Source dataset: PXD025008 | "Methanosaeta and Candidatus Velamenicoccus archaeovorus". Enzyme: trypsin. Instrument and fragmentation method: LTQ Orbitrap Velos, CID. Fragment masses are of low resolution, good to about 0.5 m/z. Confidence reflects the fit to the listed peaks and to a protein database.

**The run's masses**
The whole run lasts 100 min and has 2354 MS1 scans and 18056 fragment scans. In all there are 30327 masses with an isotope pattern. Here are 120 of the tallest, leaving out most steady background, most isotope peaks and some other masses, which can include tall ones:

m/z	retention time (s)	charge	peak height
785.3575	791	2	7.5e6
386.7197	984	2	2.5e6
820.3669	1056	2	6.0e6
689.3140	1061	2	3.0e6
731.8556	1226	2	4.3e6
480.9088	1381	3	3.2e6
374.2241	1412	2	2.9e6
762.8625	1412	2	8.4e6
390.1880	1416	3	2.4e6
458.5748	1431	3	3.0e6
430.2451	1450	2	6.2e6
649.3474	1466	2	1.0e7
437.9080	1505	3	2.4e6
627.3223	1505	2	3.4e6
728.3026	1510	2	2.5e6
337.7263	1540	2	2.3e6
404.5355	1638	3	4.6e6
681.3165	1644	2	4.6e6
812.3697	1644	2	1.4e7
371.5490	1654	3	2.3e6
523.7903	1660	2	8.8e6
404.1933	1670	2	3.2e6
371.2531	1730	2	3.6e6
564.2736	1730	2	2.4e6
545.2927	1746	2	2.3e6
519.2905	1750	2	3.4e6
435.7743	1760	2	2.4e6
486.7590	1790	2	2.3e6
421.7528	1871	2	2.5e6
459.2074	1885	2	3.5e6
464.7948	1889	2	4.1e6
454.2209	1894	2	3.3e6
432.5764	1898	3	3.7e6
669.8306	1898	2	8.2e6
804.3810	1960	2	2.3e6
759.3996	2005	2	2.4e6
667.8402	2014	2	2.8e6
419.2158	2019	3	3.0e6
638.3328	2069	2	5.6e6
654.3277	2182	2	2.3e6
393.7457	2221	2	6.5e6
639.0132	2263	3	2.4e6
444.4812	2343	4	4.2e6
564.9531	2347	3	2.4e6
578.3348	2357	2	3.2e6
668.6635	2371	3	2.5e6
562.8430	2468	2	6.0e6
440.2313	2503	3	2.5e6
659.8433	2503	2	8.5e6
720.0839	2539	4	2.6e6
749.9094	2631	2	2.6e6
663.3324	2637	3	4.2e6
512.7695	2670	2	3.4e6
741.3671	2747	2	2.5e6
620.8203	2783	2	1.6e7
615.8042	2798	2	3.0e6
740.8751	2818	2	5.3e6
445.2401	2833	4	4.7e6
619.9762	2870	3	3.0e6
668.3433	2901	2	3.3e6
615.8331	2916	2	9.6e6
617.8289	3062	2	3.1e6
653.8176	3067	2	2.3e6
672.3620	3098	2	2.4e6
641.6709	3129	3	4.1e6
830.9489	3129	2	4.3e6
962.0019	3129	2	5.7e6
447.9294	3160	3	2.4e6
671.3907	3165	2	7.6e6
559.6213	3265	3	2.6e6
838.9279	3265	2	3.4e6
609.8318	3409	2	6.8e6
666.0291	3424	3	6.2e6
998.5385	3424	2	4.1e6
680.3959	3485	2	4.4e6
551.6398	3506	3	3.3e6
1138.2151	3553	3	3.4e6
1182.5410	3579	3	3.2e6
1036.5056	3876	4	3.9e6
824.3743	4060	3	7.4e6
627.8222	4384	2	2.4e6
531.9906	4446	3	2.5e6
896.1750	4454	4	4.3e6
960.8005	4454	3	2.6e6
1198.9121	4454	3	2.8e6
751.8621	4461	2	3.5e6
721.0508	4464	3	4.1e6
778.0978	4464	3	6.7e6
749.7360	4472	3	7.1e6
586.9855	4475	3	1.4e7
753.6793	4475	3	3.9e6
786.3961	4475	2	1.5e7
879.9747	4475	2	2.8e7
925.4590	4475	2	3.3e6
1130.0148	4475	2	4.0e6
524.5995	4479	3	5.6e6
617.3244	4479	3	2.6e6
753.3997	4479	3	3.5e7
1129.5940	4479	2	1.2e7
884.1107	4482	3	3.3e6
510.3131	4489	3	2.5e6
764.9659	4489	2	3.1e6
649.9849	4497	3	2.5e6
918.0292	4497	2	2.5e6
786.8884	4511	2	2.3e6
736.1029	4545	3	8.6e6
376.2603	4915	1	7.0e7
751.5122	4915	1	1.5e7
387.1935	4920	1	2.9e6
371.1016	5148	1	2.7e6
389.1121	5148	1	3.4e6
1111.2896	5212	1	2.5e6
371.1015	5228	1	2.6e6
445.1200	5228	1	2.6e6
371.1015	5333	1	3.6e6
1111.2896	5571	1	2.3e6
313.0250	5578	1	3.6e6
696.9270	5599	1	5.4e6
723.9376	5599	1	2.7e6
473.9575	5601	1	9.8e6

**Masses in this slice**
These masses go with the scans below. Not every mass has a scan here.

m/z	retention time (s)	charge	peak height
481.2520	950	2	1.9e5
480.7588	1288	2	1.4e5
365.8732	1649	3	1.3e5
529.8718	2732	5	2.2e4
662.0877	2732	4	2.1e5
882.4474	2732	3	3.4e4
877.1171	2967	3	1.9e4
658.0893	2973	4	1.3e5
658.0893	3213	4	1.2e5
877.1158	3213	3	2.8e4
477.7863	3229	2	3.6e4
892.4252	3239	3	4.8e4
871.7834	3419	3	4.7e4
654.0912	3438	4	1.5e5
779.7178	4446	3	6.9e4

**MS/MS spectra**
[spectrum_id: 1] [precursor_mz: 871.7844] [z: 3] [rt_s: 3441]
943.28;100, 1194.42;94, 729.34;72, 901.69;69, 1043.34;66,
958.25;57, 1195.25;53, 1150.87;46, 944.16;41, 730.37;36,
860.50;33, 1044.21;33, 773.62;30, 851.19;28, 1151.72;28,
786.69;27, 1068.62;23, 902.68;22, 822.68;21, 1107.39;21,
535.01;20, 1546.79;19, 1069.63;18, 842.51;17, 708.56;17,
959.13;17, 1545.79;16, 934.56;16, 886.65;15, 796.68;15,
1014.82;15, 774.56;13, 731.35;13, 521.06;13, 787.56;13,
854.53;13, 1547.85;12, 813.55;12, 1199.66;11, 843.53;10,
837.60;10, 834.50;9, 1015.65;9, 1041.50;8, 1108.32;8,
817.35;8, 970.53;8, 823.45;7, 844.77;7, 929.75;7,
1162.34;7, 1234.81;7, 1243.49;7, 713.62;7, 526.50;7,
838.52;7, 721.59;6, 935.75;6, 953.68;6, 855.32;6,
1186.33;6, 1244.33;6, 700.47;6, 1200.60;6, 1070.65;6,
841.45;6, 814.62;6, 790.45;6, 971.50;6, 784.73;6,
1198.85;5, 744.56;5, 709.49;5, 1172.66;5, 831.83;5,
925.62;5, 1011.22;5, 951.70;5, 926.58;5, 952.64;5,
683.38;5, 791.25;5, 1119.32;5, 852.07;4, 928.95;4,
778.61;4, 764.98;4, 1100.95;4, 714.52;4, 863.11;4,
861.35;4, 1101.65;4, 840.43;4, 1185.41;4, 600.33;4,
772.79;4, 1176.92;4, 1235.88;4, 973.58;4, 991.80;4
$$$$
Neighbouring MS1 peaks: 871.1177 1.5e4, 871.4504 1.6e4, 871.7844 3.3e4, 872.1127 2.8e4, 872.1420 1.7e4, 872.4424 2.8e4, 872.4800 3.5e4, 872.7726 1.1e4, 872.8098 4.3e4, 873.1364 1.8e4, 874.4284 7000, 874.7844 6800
Assigned peaks: y7 = 729.34, y8 +I = 842.51, y9 +Q = 970.53, y10 +A = 1041.50, y11 +M = 1172.66, y14 +PFE = 1545.79, y14^2+ = 773.62, b7 = 744.56, b10^2+ +NPI = 535.01, b13^2+ +PFE = 721.59, b15^2+ +MA = 822.68, b16^2+ +Q = 886.65, b17^2+ +I = 943.28, b22^2+ = 1198.85, b8-H2O = 840.43, b8-NH3 = 841.45, b15-H2O^2+ = 813.55, b10 or b20^2+ = 1068.62, y7 isotope = 730.37, y8 isotope = 843.53, y9 isotope = 971.50, y14 isotope = 1546.79
Plausible peptides:
#1 KGIDTTKNPIPFEMAQIPGPEMAK, probable

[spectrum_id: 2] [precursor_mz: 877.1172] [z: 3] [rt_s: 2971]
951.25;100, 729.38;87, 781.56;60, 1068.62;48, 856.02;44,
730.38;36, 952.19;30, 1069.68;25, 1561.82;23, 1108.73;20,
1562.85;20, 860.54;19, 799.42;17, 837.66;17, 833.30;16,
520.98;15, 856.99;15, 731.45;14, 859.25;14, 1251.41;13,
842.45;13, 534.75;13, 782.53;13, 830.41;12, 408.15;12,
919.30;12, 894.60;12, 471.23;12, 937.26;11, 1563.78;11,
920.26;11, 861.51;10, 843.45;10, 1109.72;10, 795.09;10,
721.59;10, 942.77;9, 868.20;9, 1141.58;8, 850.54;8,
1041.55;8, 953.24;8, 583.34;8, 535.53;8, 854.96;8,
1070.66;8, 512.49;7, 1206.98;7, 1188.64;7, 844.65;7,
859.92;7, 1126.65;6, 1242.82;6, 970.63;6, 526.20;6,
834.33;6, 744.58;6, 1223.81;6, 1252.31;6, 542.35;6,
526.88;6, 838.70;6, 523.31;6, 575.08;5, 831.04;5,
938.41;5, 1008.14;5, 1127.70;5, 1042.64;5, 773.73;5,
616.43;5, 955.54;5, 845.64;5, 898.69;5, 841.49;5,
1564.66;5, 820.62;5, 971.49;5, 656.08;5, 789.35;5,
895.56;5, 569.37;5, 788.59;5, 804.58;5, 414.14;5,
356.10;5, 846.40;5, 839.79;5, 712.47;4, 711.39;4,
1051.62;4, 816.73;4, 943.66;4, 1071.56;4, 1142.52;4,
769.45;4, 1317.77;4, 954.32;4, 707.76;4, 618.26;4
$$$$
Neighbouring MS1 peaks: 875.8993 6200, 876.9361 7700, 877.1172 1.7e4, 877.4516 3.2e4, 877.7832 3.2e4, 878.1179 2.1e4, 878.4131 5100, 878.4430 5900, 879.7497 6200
Relative to scan 1, the neutral mass is about 16.00 Da heavier. Shared peaks include that scan's b7, b10^2+, b13^2+, y7, y8, y9 and y10. Moved by the same mass, divided by the ion's charge: that scan's b16^2+ to 894.60, b17^2+ to 951.25, y11 to 1188.64, y14 to 1561.82, y14^2+ to 781.56.
Assigned peaks: y7 = 729.38, y8 +I = 842.45, y9 +Q = 970.63, y10 +A = 1041.55, y11 +M(+15.99) = 1188.64, y12 +E = 1317.77, y14 +PF = 1561.82, y14^2+ = 781.56, y20^2+ = 1108.73, y23^2+ +GID = 1251.41, b4 = 414.14, b6 +TT = 616.43, b7 +K = 744.58, b9 +NP = 955.54, b10 +I = 1068.62, b10^2+ = 534.75, b13^2+ +PFE = 721.59, b14^2+ +M(+15.99) = 795.09, b16^2+ +AQ = 894.60, b17^2+ +I = 951.25, y7-H2O = 711.39, b8-NH3 = 841.49, b10-NH3 = 1051.62, b15^2+ or a8 = 830.41, y7 isotope = 730.38, y9 isotope = 971.49, y10 isotope = 1042.64, b10 isotope = 1069.68, y14 isotope = 1562.85
Plausible peptides:
#1 KGIDTTKNPIPFEM(+15.99)AQIPGPEMAK, secure

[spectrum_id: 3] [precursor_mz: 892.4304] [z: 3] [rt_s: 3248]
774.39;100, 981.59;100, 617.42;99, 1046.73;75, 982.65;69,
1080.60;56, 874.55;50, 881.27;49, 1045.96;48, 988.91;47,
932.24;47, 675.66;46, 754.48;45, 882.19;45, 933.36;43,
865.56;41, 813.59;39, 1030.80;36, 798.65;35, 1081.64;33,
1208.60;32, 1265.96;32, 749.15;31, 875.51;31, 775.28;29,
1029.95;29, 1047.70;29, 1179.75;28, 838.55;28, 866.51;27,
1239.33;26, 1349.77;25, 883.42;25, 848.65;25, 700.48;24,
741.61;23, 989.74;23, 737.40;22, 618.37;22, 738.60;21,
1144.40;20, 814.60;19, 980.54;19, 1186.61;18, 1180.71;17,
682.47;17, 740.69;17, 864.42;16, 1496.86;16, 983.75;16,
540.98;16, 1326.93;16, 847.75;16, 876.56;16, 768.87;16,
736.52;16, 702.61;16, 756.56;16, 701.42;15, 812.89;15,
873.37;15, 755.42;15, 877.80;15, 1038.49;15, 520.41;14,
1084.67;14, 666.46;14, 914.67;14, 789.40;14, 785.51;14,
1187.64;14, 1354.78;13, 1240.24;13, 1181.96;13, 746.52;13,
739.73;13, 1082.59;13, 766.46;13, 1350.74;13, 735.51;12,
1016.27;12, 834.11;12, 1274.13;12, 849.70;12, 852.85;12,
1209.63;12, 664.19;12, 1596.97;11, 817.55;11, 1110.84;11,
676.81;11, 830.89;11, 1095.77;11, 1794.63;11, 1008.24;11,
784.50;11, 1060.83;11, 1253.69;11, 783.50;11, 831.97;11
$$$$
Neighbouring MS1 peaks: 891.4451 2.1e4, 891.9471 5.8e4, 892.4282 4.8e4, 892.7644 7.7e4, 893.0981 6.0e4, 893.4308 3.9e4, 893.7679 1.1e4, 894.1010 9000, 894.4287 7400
Assigned peaks: none
Plausible peptides: no confident match

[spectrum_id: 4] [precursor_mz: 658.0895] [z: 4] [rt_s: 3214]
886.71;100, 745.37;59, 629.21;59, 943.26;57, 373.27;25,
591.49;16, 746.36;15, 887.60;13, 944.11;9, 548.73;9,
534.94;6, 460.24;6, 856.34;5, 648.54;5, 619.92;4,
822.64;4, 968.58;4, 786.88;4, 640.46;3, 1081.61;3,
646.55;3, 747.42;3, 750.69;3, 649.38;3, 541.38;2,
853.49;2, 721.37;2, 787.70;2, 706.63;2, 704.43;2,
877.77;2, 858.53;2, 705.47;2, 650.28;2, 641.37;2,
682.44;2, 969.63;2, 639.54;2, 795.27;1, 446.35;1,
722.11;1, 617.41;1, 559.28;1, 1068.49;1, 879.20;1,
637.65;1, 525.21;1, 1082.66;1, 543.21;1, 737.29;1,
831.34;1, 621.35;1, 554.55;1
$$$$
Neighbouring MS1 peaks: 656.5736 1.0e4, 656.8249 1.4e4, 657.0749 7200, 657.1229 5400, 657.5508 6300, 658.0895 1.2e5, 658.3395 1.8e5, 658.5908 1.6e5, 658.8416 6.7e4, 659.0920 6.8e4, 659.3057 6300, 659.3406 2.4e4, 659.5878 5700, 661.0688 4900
Against scan 1, this peptide measures about 16.00 Da heavier. Shared peaks include that scan's b10^2+, b15^2+ and b17^2+. Moved by the same mass: scan 1's y7 to 745.37.
Assigned peaks: y5 = 591.49, y6 +G = 648.54, y7 +P = 745.37, b10^2+ = 534.94, b15^2+ = 822.64, b15^3+ = 548.73, b17^2+ +QI = 943.26, b17^3+ = 629.21, y9-H2O = 968.58, y16^2+ or b16^2+ = 886.71, y6 isotope = 649.38, y7 isotope = 746.36, y9-H2O isotope = 969.63
Plausible peptides:
#1 KGIDTTKNPIPFEMAQIPGPEM(+15.99)AK, probable

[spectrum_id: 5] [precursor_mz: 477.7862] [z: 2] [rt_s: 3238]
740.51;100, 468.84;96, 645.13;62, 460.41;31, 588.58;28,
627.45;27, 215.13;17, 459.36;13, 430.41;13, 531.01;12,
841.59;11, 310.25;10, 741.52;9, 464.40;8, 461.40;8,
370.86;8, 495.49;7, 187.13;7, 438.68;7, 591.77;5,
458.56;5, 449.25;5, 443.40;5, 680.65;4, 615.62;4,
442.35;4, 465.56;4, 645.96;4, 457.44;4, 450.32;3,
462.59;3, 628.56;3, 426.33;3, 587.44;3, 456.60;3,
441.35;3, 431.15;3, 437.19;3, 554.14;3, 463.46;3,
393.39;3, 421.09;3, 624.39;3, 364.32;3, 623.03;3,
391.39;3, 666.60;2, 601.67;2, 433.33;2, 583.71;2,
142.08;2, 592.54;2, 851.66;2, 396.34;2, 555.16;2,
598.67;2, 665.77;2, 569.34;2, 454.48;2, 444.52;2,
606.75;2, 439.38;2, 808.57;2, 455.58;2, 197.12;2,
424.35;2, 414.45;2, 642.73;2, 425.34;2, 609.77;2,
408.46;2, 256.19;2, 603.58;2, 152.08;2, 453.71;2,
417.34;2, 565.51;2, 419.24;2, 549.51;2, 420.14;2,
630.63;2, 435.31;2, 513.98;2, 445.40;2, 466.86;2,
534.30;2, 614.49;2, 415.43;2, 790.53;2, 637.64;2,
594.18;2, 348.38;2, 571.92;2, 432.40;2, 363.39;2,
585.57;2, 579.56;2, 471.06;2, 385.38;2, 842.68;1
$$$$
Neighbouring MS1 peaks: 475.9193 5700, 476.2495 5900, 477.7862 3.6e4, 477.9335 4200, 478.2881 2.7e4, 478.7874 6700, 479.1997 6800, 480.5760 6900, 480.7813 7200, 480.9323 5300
Assigned peaks: y3 +FVK = 393.39, y4 +A = 464.40, y5 +Y = 627.45, y6 +L = 740.51, y7 +T = 841.59, b2 +LT = 215.13, b7 = 808.57, b3-H2O = 310.25, a2 = 187.13, parent-H2O^2+ = 468.84, y5 isotope = 628.56, y6 isotope = 741.52, y7 isotope = 842.68
Plausible peptides:
#1 LTLYAFVK, favoured

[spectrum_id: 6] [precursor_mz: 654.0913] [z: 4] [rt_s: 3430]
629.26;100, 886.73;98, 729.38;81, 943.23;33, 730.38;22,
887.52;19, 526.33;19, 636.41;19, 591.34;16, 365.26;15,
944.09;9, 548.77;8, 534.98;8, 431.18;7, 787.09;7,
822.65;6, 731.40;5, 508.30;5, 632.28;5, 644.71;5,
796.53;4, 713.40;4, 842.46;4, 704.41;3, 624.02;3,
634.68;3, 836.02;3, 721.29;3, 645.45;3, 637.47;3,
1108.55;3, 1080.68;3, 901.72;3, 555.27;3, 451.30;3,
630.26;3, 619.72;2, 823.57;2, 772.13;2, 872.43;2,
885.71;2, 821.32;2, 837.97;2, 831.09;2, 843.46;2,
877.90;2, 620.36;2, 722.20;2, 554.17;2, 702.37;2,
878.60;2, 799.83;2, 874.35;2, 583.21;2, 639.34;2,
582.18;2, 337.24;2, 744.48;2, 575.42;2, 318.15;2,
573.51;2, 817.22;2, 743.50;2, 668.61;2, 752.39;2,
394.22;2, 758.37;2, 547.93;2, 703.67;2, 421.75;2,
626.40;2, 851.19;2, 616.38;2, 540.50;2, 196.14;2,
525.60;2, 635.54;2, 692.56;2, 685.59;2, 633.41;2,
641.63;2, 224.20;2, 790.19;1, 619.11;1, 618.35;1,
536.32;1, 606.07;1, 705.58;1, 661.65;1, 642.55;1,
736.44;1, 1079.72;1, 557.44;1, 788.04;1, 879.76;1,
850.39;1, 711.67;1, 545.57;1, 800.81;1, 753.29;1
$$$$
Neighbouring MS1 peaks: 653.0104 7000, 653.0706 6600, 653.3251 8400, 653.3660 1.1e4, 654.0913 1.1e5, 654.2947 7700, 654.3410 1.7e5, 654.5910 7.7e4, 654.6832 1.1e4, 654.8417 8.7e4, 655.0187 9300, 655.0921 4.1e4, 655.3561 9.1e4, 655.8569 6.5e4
The same neutral mass as scan 1, in a different charge state and at about the same time. Recurring here: scan 1's b10^2+, b15^2+, b16^2+, b17^2+, y7 and y8.
Assigned peaks: y6 = 632.28, y7 +P = 729.38, y7^2+ = 365.26, y8 +I = 842.46, b10^2+ = 534.98, b14^2+ = 787.09, b15^2+ +A = 822.65, b15^3+ = 548.77, b16^2+ +Q = 886.73, b16^3+ = 591.34, b17^2+ +I = 943.23, b17^3+ = 629.26, y6 isotope = 633.41, y7 isotope = 730.38, y8 isotope = 843.46
Plausible peptides:
#1 KGIDTTKNPIPFEMAQIPGPEMAK, secure

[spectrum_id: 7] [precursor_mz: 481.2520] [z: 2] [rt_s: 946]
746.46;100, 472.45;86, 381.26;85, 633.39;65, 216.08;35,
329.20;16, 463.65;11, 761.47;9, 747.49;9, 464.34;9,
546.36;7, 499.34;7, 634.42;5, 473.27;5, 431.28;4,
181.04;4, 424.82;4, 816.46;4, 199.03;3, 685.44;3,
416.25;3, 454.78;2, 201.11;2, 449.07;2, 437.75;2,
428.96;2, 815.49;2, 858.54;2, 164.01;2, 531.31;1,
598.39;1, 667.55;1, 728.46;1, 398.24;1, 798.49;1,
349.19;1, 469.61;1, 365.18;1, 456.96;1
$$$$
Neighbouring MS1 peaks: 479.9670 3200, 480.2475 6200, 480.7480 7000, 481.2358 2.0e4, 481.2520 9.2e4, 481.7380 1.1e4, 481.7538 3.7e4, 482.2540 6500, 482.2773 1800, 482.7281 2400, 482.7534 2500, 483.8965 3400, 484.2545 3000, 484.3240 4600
Assigned peaks: y4 = 431.28, y5 +D = 546.36, y6 +S = 633.39, y7 +I = 746.46, y8^2+ +Q = 437.75, b2 +SQ = 216.08, b3 +I = 329.20, b4 +S = 416.25, b5 +D = 531.31, b8 +GNI = 815.49, y7-H2O = 728.46, b2-NH3 = 199.03, b4-H2O = 398.24, b7-NH3 = 685.44, parent-H2O^2+ = 472.45, y6 isotope = 634.42, y7 isotope = 747.49
Plausible peptides:
#1 SQISDGNIK, secure

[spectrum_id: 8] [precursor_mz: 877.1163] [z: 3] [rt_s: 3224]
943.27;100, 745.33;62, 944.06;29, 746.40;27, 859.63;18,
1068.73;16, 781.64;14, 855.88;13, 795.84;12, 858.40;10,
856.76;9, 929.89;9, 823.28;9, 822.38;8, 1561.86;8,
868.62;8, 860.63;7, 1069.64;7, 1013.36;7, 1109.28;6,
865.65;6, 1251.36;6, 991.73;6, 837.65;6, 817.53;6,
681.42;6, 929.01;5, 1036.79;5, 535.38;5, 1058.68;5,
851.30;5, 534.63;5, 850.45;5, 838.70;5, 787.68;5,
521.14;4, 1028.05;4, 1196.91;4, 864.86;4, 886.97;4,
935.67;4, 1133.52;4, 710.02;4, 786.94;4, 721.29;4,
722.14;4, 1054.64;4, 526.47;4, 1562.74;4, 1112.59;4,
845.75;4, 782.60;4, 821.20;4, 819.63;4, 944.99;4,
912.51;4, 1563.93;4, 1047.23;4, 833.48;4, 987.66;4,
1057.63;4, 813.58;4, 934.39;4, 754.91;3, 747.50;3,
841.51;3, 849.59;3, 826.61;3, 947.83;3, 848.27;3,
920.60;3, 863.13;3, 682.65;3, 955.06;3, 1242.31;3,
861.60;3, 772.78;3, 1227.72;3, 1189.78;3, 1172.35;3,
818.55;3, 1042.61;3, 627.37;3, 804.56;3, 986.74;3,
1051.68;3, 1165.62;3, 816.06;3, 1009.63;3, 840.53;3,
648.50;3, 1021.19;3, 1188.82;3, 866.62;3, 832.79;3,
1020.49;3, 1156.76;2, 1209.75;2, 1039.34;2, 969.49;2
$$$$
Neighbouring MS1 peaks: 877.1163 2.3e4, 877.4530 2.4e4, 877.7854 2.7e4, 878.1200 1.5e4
Against scan 1, the neutral mass is about 16.00 Da heavier. Shifted by that mass, divided by the ion's charge: scan 1's y7 to 745.33, y10 to 1057.63, y14 to 1561.86, y14^2+ to 781.64.
Assigned peaks: y7 = 745.33, y10 +AQI = 1057.63, y14 = 1561.86, y14^2+ = 781.64, b11 = 1165.62, y8 or b8 = 858.40, b17^2+ or y17^2+ = 943.27, b20^2+ or b10 = 1068.73, y7 isotope = 746.40, y14 isotope = 1562.74
Plausible peptides:
#1 KGIDTTKNPIPFEMAQIPGPEM(+15.99)AK, secure

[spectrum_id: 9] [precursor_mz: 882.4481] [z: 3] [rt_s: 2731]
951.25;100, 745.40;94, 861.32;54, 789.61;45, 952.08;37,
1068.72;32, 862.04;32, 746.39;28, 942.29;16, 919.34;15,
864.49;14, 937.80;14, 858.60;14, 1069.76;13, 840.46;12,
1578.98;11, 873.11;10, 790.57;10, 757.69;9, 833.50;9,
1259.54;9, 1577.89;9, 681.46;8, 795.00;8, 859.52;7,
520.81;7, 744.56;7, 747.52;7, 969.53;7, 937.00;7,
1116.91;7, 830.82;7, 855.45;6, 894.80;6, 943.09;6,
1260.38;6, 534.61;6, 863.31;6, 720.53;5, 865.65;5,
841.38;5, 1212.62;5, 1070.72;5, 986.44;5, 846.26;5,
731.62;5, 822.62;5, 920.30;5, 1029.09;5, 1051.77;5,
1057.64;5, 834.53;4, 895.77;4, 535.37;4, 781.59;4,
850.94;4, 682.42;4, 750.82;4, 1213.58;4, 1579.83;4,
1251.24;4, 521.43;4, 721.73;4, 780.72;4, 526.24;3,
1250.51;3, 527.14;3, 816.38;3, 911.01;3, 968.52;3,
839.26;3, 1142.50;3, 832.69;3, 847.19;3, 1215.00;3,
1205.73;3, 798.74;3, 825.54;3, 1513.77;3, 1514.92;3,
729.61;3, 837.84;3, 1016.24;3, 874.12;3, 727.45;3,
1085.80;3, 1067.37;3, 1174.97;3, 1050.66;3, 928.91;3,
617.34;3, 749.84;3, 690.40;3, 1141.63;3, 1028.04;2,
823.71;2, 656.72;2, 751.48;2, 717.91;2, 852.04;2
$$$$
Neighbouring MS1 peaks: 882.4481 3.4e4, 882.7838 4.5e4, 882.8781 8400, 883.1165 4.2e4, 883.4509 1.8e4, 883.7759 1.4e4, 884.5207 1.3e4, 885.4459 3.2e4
Relative to scan 2, the neutral mass is about 15.99 Da heavier. Shared peaks include scan 2's b7, b10, b14^2+ and b17^2+. Shifted by that mass, divided by the ion's charge: that scan's y7 to 745.40, y10 to 1057.64, y14 to 1577.89, y14^2+ to 789.61, y23^2+ to 1259.54.
Assigned peaks: y7 = 745.40, y10 +AQI = 1057.64, y14 = 1577.89, y14^2+ = 789.61, y23^2+ = 1259.54, b7 = 744.56, b10 +NPI = 1068.72, b14^2+ = 795.00, b17^2+ +AQI = 951.25, b10-H2O = 1050.66, b17-H2O^2+ = 942.29, b8 or y8 = 858.60, y7 isotope = 746.39, b10 isotope = 1069.76, y14 isotope = 1578.98
Plausible peptides:
#1 KGIDTTKNPIPFEM(+15.99)AQIPGPEM(+15.99)AK, secure

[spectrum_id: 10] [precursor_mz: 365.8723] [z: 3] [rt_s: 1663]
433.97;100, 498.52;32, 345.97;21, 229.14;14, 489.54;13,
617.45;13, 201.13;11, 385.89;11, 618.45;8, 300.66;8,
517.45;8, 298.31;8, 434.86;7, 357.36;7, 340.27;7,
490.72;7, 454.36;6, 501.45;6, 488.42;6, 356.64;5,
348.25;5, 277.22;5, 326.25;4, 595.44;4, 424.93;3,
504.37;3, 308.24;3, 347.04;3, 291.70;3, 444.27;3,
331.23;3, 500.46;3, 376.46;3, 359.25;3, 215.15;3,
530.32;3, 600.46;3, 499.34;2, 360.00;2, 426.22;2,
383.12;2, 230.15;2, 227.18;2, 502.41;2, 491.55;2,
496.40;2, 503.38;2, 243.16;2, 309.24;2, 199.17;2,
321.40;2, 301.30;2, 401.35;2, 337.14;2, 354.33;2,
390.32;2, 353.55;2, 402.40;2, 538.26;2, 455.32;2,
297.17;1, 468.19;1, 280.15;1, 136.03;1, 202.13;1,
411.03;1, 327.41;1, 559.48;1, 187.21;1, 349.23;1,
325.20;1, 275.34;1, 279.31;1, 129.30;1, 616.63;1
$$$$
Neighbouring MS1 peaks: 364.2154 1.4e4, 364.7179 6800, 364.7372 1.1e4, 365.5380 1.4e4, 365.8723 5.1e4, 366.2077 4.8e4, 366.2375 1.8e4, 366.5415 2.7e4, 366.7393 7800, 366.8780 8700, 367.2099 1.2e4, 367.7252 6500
Assigned peaks: none
Plausible peptides: unidentified

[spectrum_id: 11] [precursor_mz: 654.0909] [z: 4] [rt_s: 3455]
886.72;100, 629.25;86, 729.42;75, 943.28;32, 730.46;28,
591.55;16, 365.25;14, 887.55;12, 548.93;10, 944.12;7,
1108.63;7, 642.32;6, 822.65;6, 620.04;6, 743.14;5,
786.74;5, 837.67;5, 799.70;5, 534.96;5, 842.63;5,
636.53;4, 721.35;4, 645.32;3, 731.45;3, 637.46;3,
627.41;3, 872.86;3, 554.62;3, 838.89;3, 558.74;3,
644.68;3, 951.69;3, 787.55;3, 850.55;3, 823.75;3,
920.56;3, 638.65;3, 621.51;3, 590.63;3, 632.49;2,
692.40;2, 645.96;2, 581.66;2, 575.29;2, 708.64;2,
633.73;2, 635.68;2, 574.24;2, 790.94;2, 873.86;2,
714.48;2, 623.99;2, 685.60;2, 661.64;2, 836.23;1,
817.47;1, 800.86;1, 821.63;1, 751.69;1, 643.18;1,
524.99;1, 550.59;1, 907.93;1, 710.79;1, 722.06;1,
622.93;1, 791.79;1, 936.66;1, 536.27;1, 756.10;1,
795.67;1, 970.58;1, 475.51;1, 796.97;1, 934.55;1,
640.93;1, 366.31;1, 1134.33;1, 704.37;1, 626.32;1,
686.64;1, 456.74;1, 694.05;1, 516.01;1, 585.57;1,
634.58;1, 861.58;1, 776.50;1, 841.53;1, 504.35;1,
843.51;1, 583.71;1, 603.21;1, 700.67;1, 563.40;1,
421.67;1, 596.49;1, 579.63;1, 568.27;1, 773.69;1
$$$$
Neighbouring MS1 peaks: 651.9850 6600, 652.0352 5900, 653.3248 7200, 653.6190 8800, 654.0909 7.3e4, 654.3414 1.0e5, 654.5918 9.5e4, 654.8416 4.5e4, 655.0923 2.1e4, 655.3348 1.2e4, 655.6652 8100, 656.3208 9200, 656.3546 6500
Same precursor as scan 6 and at about the same time. Recurring here: that scan's b16^2+, b16^3+, b17^2+, b17^3+, y6, y7, y7^2+ and y8.
Assigned peaks: y5 = 575.29, y6 +G = 632.49, y7 +P = 729.42, y7^2+ = 365.25, y8 +I = 842.63, b13^2+ = 721.35, b15^2+ +MA = 822.65, b15^3+ = 548.93, b16^2+ +Q = 886.72, b16^3+ = 591.55, b17^2+ +I = 943.28, b17^3+ = 629.25, y7 isotope = 730.46, y8 isotope = 843.51
Plausible peptides:
#1 KGIDTTKNPIPFEMAQIPGPEMAK, secure

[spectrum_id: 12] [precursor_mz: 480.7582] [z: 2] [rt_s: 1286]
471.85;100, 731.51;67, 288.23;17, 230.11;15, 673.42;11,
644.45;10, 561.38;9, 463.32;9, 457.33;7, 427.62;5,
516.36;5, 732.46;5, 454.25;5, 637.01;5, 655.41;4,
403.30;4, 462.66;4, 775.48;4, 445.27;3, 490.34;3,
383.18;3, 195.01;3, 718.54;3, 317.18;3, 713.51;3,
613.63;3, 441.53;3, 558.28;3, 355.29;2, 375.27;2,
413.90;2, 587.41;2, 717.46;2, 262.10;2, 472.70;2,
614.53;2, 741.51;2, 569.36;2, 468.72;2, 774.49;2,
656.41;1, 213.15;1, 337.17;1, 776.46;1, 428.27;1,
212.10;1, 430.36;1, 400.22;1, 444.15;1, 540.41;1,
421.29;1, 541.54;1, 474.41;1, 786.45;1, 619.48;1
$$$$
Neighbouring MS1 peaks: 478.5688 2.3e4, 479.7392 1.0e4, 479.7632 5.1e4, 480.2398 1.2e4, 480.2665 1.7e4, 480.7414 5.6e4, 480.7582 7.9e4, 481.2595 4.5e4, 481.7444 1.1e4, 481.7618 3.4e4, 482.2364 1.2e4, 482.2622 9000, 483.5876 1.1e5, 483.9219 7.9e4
Assigned peaks: y2 +IR = 288.23, y3 +D = 403.30, y4 +I = 516.36, y5 +A = 587.41, y6 +G = 644.45, y7 +S = 731.51, b2 +TQ = 230.11, b3 +S = 317.18, b5 +GA = 445.27, b6 +I = 558.28, b7 +D = 673.42, y7-H2O = 713.51, b7-H2O = 655.41, parent-H2O^2+ = 471.85, y7 isotope = 732.46
Plausible peptides:
#1 TQSGAIDIR, secure

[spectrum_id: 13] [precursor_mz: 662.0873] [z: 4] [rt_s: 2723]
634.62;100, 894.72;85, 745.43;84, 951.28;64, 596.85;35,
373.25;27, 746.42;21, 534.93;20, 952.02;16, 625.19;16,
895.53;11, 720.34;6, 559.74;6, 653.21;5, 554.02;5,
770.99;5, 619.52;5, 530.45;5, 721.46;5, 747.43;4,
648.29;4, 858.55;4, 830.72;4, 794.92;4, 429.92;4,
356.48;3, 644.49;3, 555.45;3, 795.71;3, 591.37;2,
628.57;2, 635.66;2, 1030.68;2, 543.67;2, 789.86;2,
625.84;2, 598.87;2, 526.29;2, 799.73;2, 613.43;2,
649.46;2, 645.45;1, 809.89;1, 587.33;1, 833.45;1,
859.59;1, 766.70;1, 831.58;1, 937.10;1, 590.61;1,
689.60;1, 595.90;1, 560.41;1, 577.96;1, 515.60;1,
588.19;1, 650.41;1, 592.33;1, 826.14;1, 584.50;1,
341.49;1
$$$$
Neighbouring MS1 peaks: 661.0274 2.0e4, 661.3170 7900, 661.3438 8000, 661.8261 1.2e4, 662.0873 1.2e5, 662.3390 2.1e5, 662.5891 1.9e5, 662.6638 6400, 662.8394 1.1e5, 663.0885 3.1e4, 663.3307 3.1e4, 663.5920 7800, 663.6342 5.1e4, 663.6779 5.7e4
The same neutral mass as scan 9, in a different charge state and at about the same time. Recurring here: scan 9's b14^2+, b17^2+ and y7.
Assigned peaks: y5 = 591.37, y6 +G = 648.29, y7 +P = 745.43, b10^2+ = 534.93, b14^2+ = 794.92, b16^3+ +AQ = 596.85, b17^2+ +I = 951.28, b17^3+ = 634.62, y16^2+ or b16^2+ = 894.72, y5 isotope = 592.33, y6 isotope = 649.46, y7 isotope = 746.42
Plausible peptides:
#1 KGIDTTKNPIPFEM(+15.99)AQIPGPEM(+15.99)AK, secure

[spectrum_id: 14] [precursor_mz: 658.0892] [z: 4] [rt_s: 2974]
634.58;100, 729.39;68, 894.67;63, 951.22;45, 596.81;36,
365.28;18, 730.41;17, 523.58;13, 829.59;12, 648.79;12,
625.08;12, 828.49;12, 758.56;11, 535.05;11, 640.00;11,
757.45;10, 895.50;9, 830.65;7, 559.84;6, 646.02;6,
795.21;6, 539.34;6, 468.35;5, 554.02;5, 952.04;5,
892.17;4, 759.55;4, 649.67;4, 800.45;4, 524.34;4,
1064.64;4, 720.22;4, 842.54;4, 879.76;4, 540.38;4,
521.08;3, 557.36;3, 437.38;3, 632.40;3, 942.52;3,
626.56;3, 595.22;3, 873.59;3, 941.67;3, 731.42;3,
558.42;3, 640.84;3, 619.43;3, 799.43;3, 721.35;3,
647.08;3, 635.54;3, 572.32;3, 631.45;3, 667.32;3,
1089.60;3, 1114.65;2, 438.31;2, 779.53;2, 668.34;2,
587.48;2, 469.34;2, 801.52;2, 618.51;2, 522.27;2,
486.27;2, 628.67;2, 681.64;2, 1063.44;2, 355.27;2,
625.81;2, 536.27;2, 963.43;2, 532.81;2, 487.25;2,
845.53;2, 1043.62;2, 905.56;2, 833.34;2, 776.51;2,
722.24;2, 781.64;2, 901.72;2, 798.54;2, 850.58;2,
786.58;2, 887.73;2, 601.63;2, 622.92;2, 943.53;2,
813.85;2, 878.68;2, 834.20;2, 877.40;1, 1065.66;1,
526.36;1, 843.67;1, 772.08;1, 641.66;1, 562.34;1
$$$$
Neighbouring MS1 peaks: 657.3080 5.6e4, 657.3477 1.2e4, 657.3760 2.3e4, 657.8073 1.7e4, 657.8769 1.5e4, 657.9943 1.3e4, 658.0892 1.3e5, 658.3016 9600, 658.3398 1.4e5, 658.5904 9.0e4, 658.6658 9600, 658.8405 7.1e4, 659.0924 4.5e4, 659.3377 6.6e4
The same neutral mass as scan 2, at another charge and at about the same time. Recurring here: that scan's b10^2+, b16^2+, b17^2+, y7 and y8.
Assigned peaks: y6 = 632.40, y7 +P = 729.39, y7^2+ = 365.28, y8 +I = 842.54, b10^2+ = 535.05, b16^2+ = 894.67, b16^3+ = 596.81, b17^2+ +I = 951.22, b17^3+ = 634.58, b23^3+ or y23-H2O^3+ = 828.49, y7 isotope = 730.41, y8 isotope = 843.67
Plausible peptides:
#1 KGIDTTKNPIPFEM(+15.99)AQIPGPEMAK, probable

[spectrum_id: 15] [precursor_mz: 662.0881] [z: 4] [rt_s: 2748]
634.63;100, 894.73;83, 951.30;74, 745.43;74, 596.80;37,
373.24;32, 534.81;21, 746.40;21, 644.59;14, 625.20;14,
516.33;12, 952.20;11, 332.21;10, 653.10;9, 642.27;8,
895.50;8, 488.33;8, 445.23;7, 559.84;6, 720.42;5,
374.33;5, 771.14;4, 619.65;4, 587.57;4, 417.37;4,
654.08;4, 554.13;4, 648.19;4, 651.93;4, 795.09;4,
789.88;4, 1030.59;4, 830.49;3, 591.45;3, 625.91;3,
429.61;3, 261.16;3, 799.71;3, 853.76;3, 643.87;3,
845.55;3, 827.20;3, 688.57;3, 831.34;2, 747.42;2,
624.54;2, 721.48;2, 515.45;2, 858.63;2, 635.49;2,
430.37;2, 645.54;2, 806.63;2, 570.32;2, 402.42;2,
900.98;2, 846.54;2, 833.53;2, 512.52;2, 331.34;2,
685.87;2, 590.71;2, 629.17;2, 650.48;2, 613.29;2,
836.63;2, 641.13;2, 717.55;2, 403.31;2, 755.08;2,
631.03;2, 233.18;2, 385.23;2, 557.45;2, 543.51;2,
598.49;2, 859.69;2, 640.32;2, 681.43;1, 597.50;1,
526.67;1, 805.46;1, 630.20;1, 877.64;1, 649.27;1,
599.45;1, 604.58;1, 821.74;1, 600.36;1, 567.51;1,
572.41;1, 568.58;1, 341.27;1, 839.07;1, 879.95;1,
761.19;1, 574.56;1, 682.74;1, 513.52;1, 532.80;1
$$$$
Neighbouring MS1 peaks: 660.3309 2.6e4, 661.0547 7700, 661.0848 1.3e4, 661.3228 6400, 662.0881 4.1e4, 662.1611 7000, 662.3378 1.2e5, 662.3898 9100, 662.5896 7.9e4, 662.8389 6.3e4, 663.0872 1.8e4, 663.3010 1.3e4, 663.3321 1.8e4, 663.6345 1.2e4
The same precursor as scan 13 and at about the same time. Shared peaks include that scan's b10^2+, b14^2+, b16^3+, b17^3+ and y7.
Assigned peaks: y7 = 745.43, b10^2+ = 534.81, b14^2+ = 795.09, b16^3+ +AQ = 596.80, b17^3+ +I = 634.63, y16^2+ or b16^2+ = 894.73, b17^2+ or y17^2+ = 951.30, y7 isotope = 746.40
Plausible peptides:
#1 KGIDTTKNPIPFEM(+15.99)AQIPGPEM(+15.99)AK, secure

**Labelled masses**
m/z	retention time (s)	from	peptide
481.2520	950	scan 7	SQISDGNIK
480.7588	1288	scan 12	TQSGAIDIR
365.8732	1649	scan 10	unlabelled
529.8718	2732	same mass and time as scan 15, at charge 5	KGIDTTKNPIPFEM(+15.99)AQIPGPEM(+15.99)AK
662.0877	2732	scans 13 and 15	KGIDTTKNPIPFEM(+15.99)AQIPGPEM(+15.99)AK
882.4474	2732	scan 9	KGIDTTKNPIPFEM(+15.99)AQIPGPEM(+15.99)AK
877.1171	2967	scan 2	KGIDTTKNPIPFEM(+15.99)AQIPGPEMAK
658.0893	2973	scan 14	KGIDTTKNPIPFEM(+15.99)AQIPGPEMAK
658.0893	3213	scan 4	KGIDTTKNPIPFEMAQIPGPEM(+15.99)AK
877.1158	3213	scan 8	KGIDTTKNPIPFEMAQIPGPEM(+15.99)AK
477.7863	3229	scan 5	LTLYAFVK (uncertain)
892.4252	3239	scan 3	unlabelled
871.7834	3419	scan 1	KGIDTTKNPIPFEMAQIPGPEMAK
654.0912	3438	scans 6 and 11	KGIDTTKNPIPFEMAQIPGPEMAK
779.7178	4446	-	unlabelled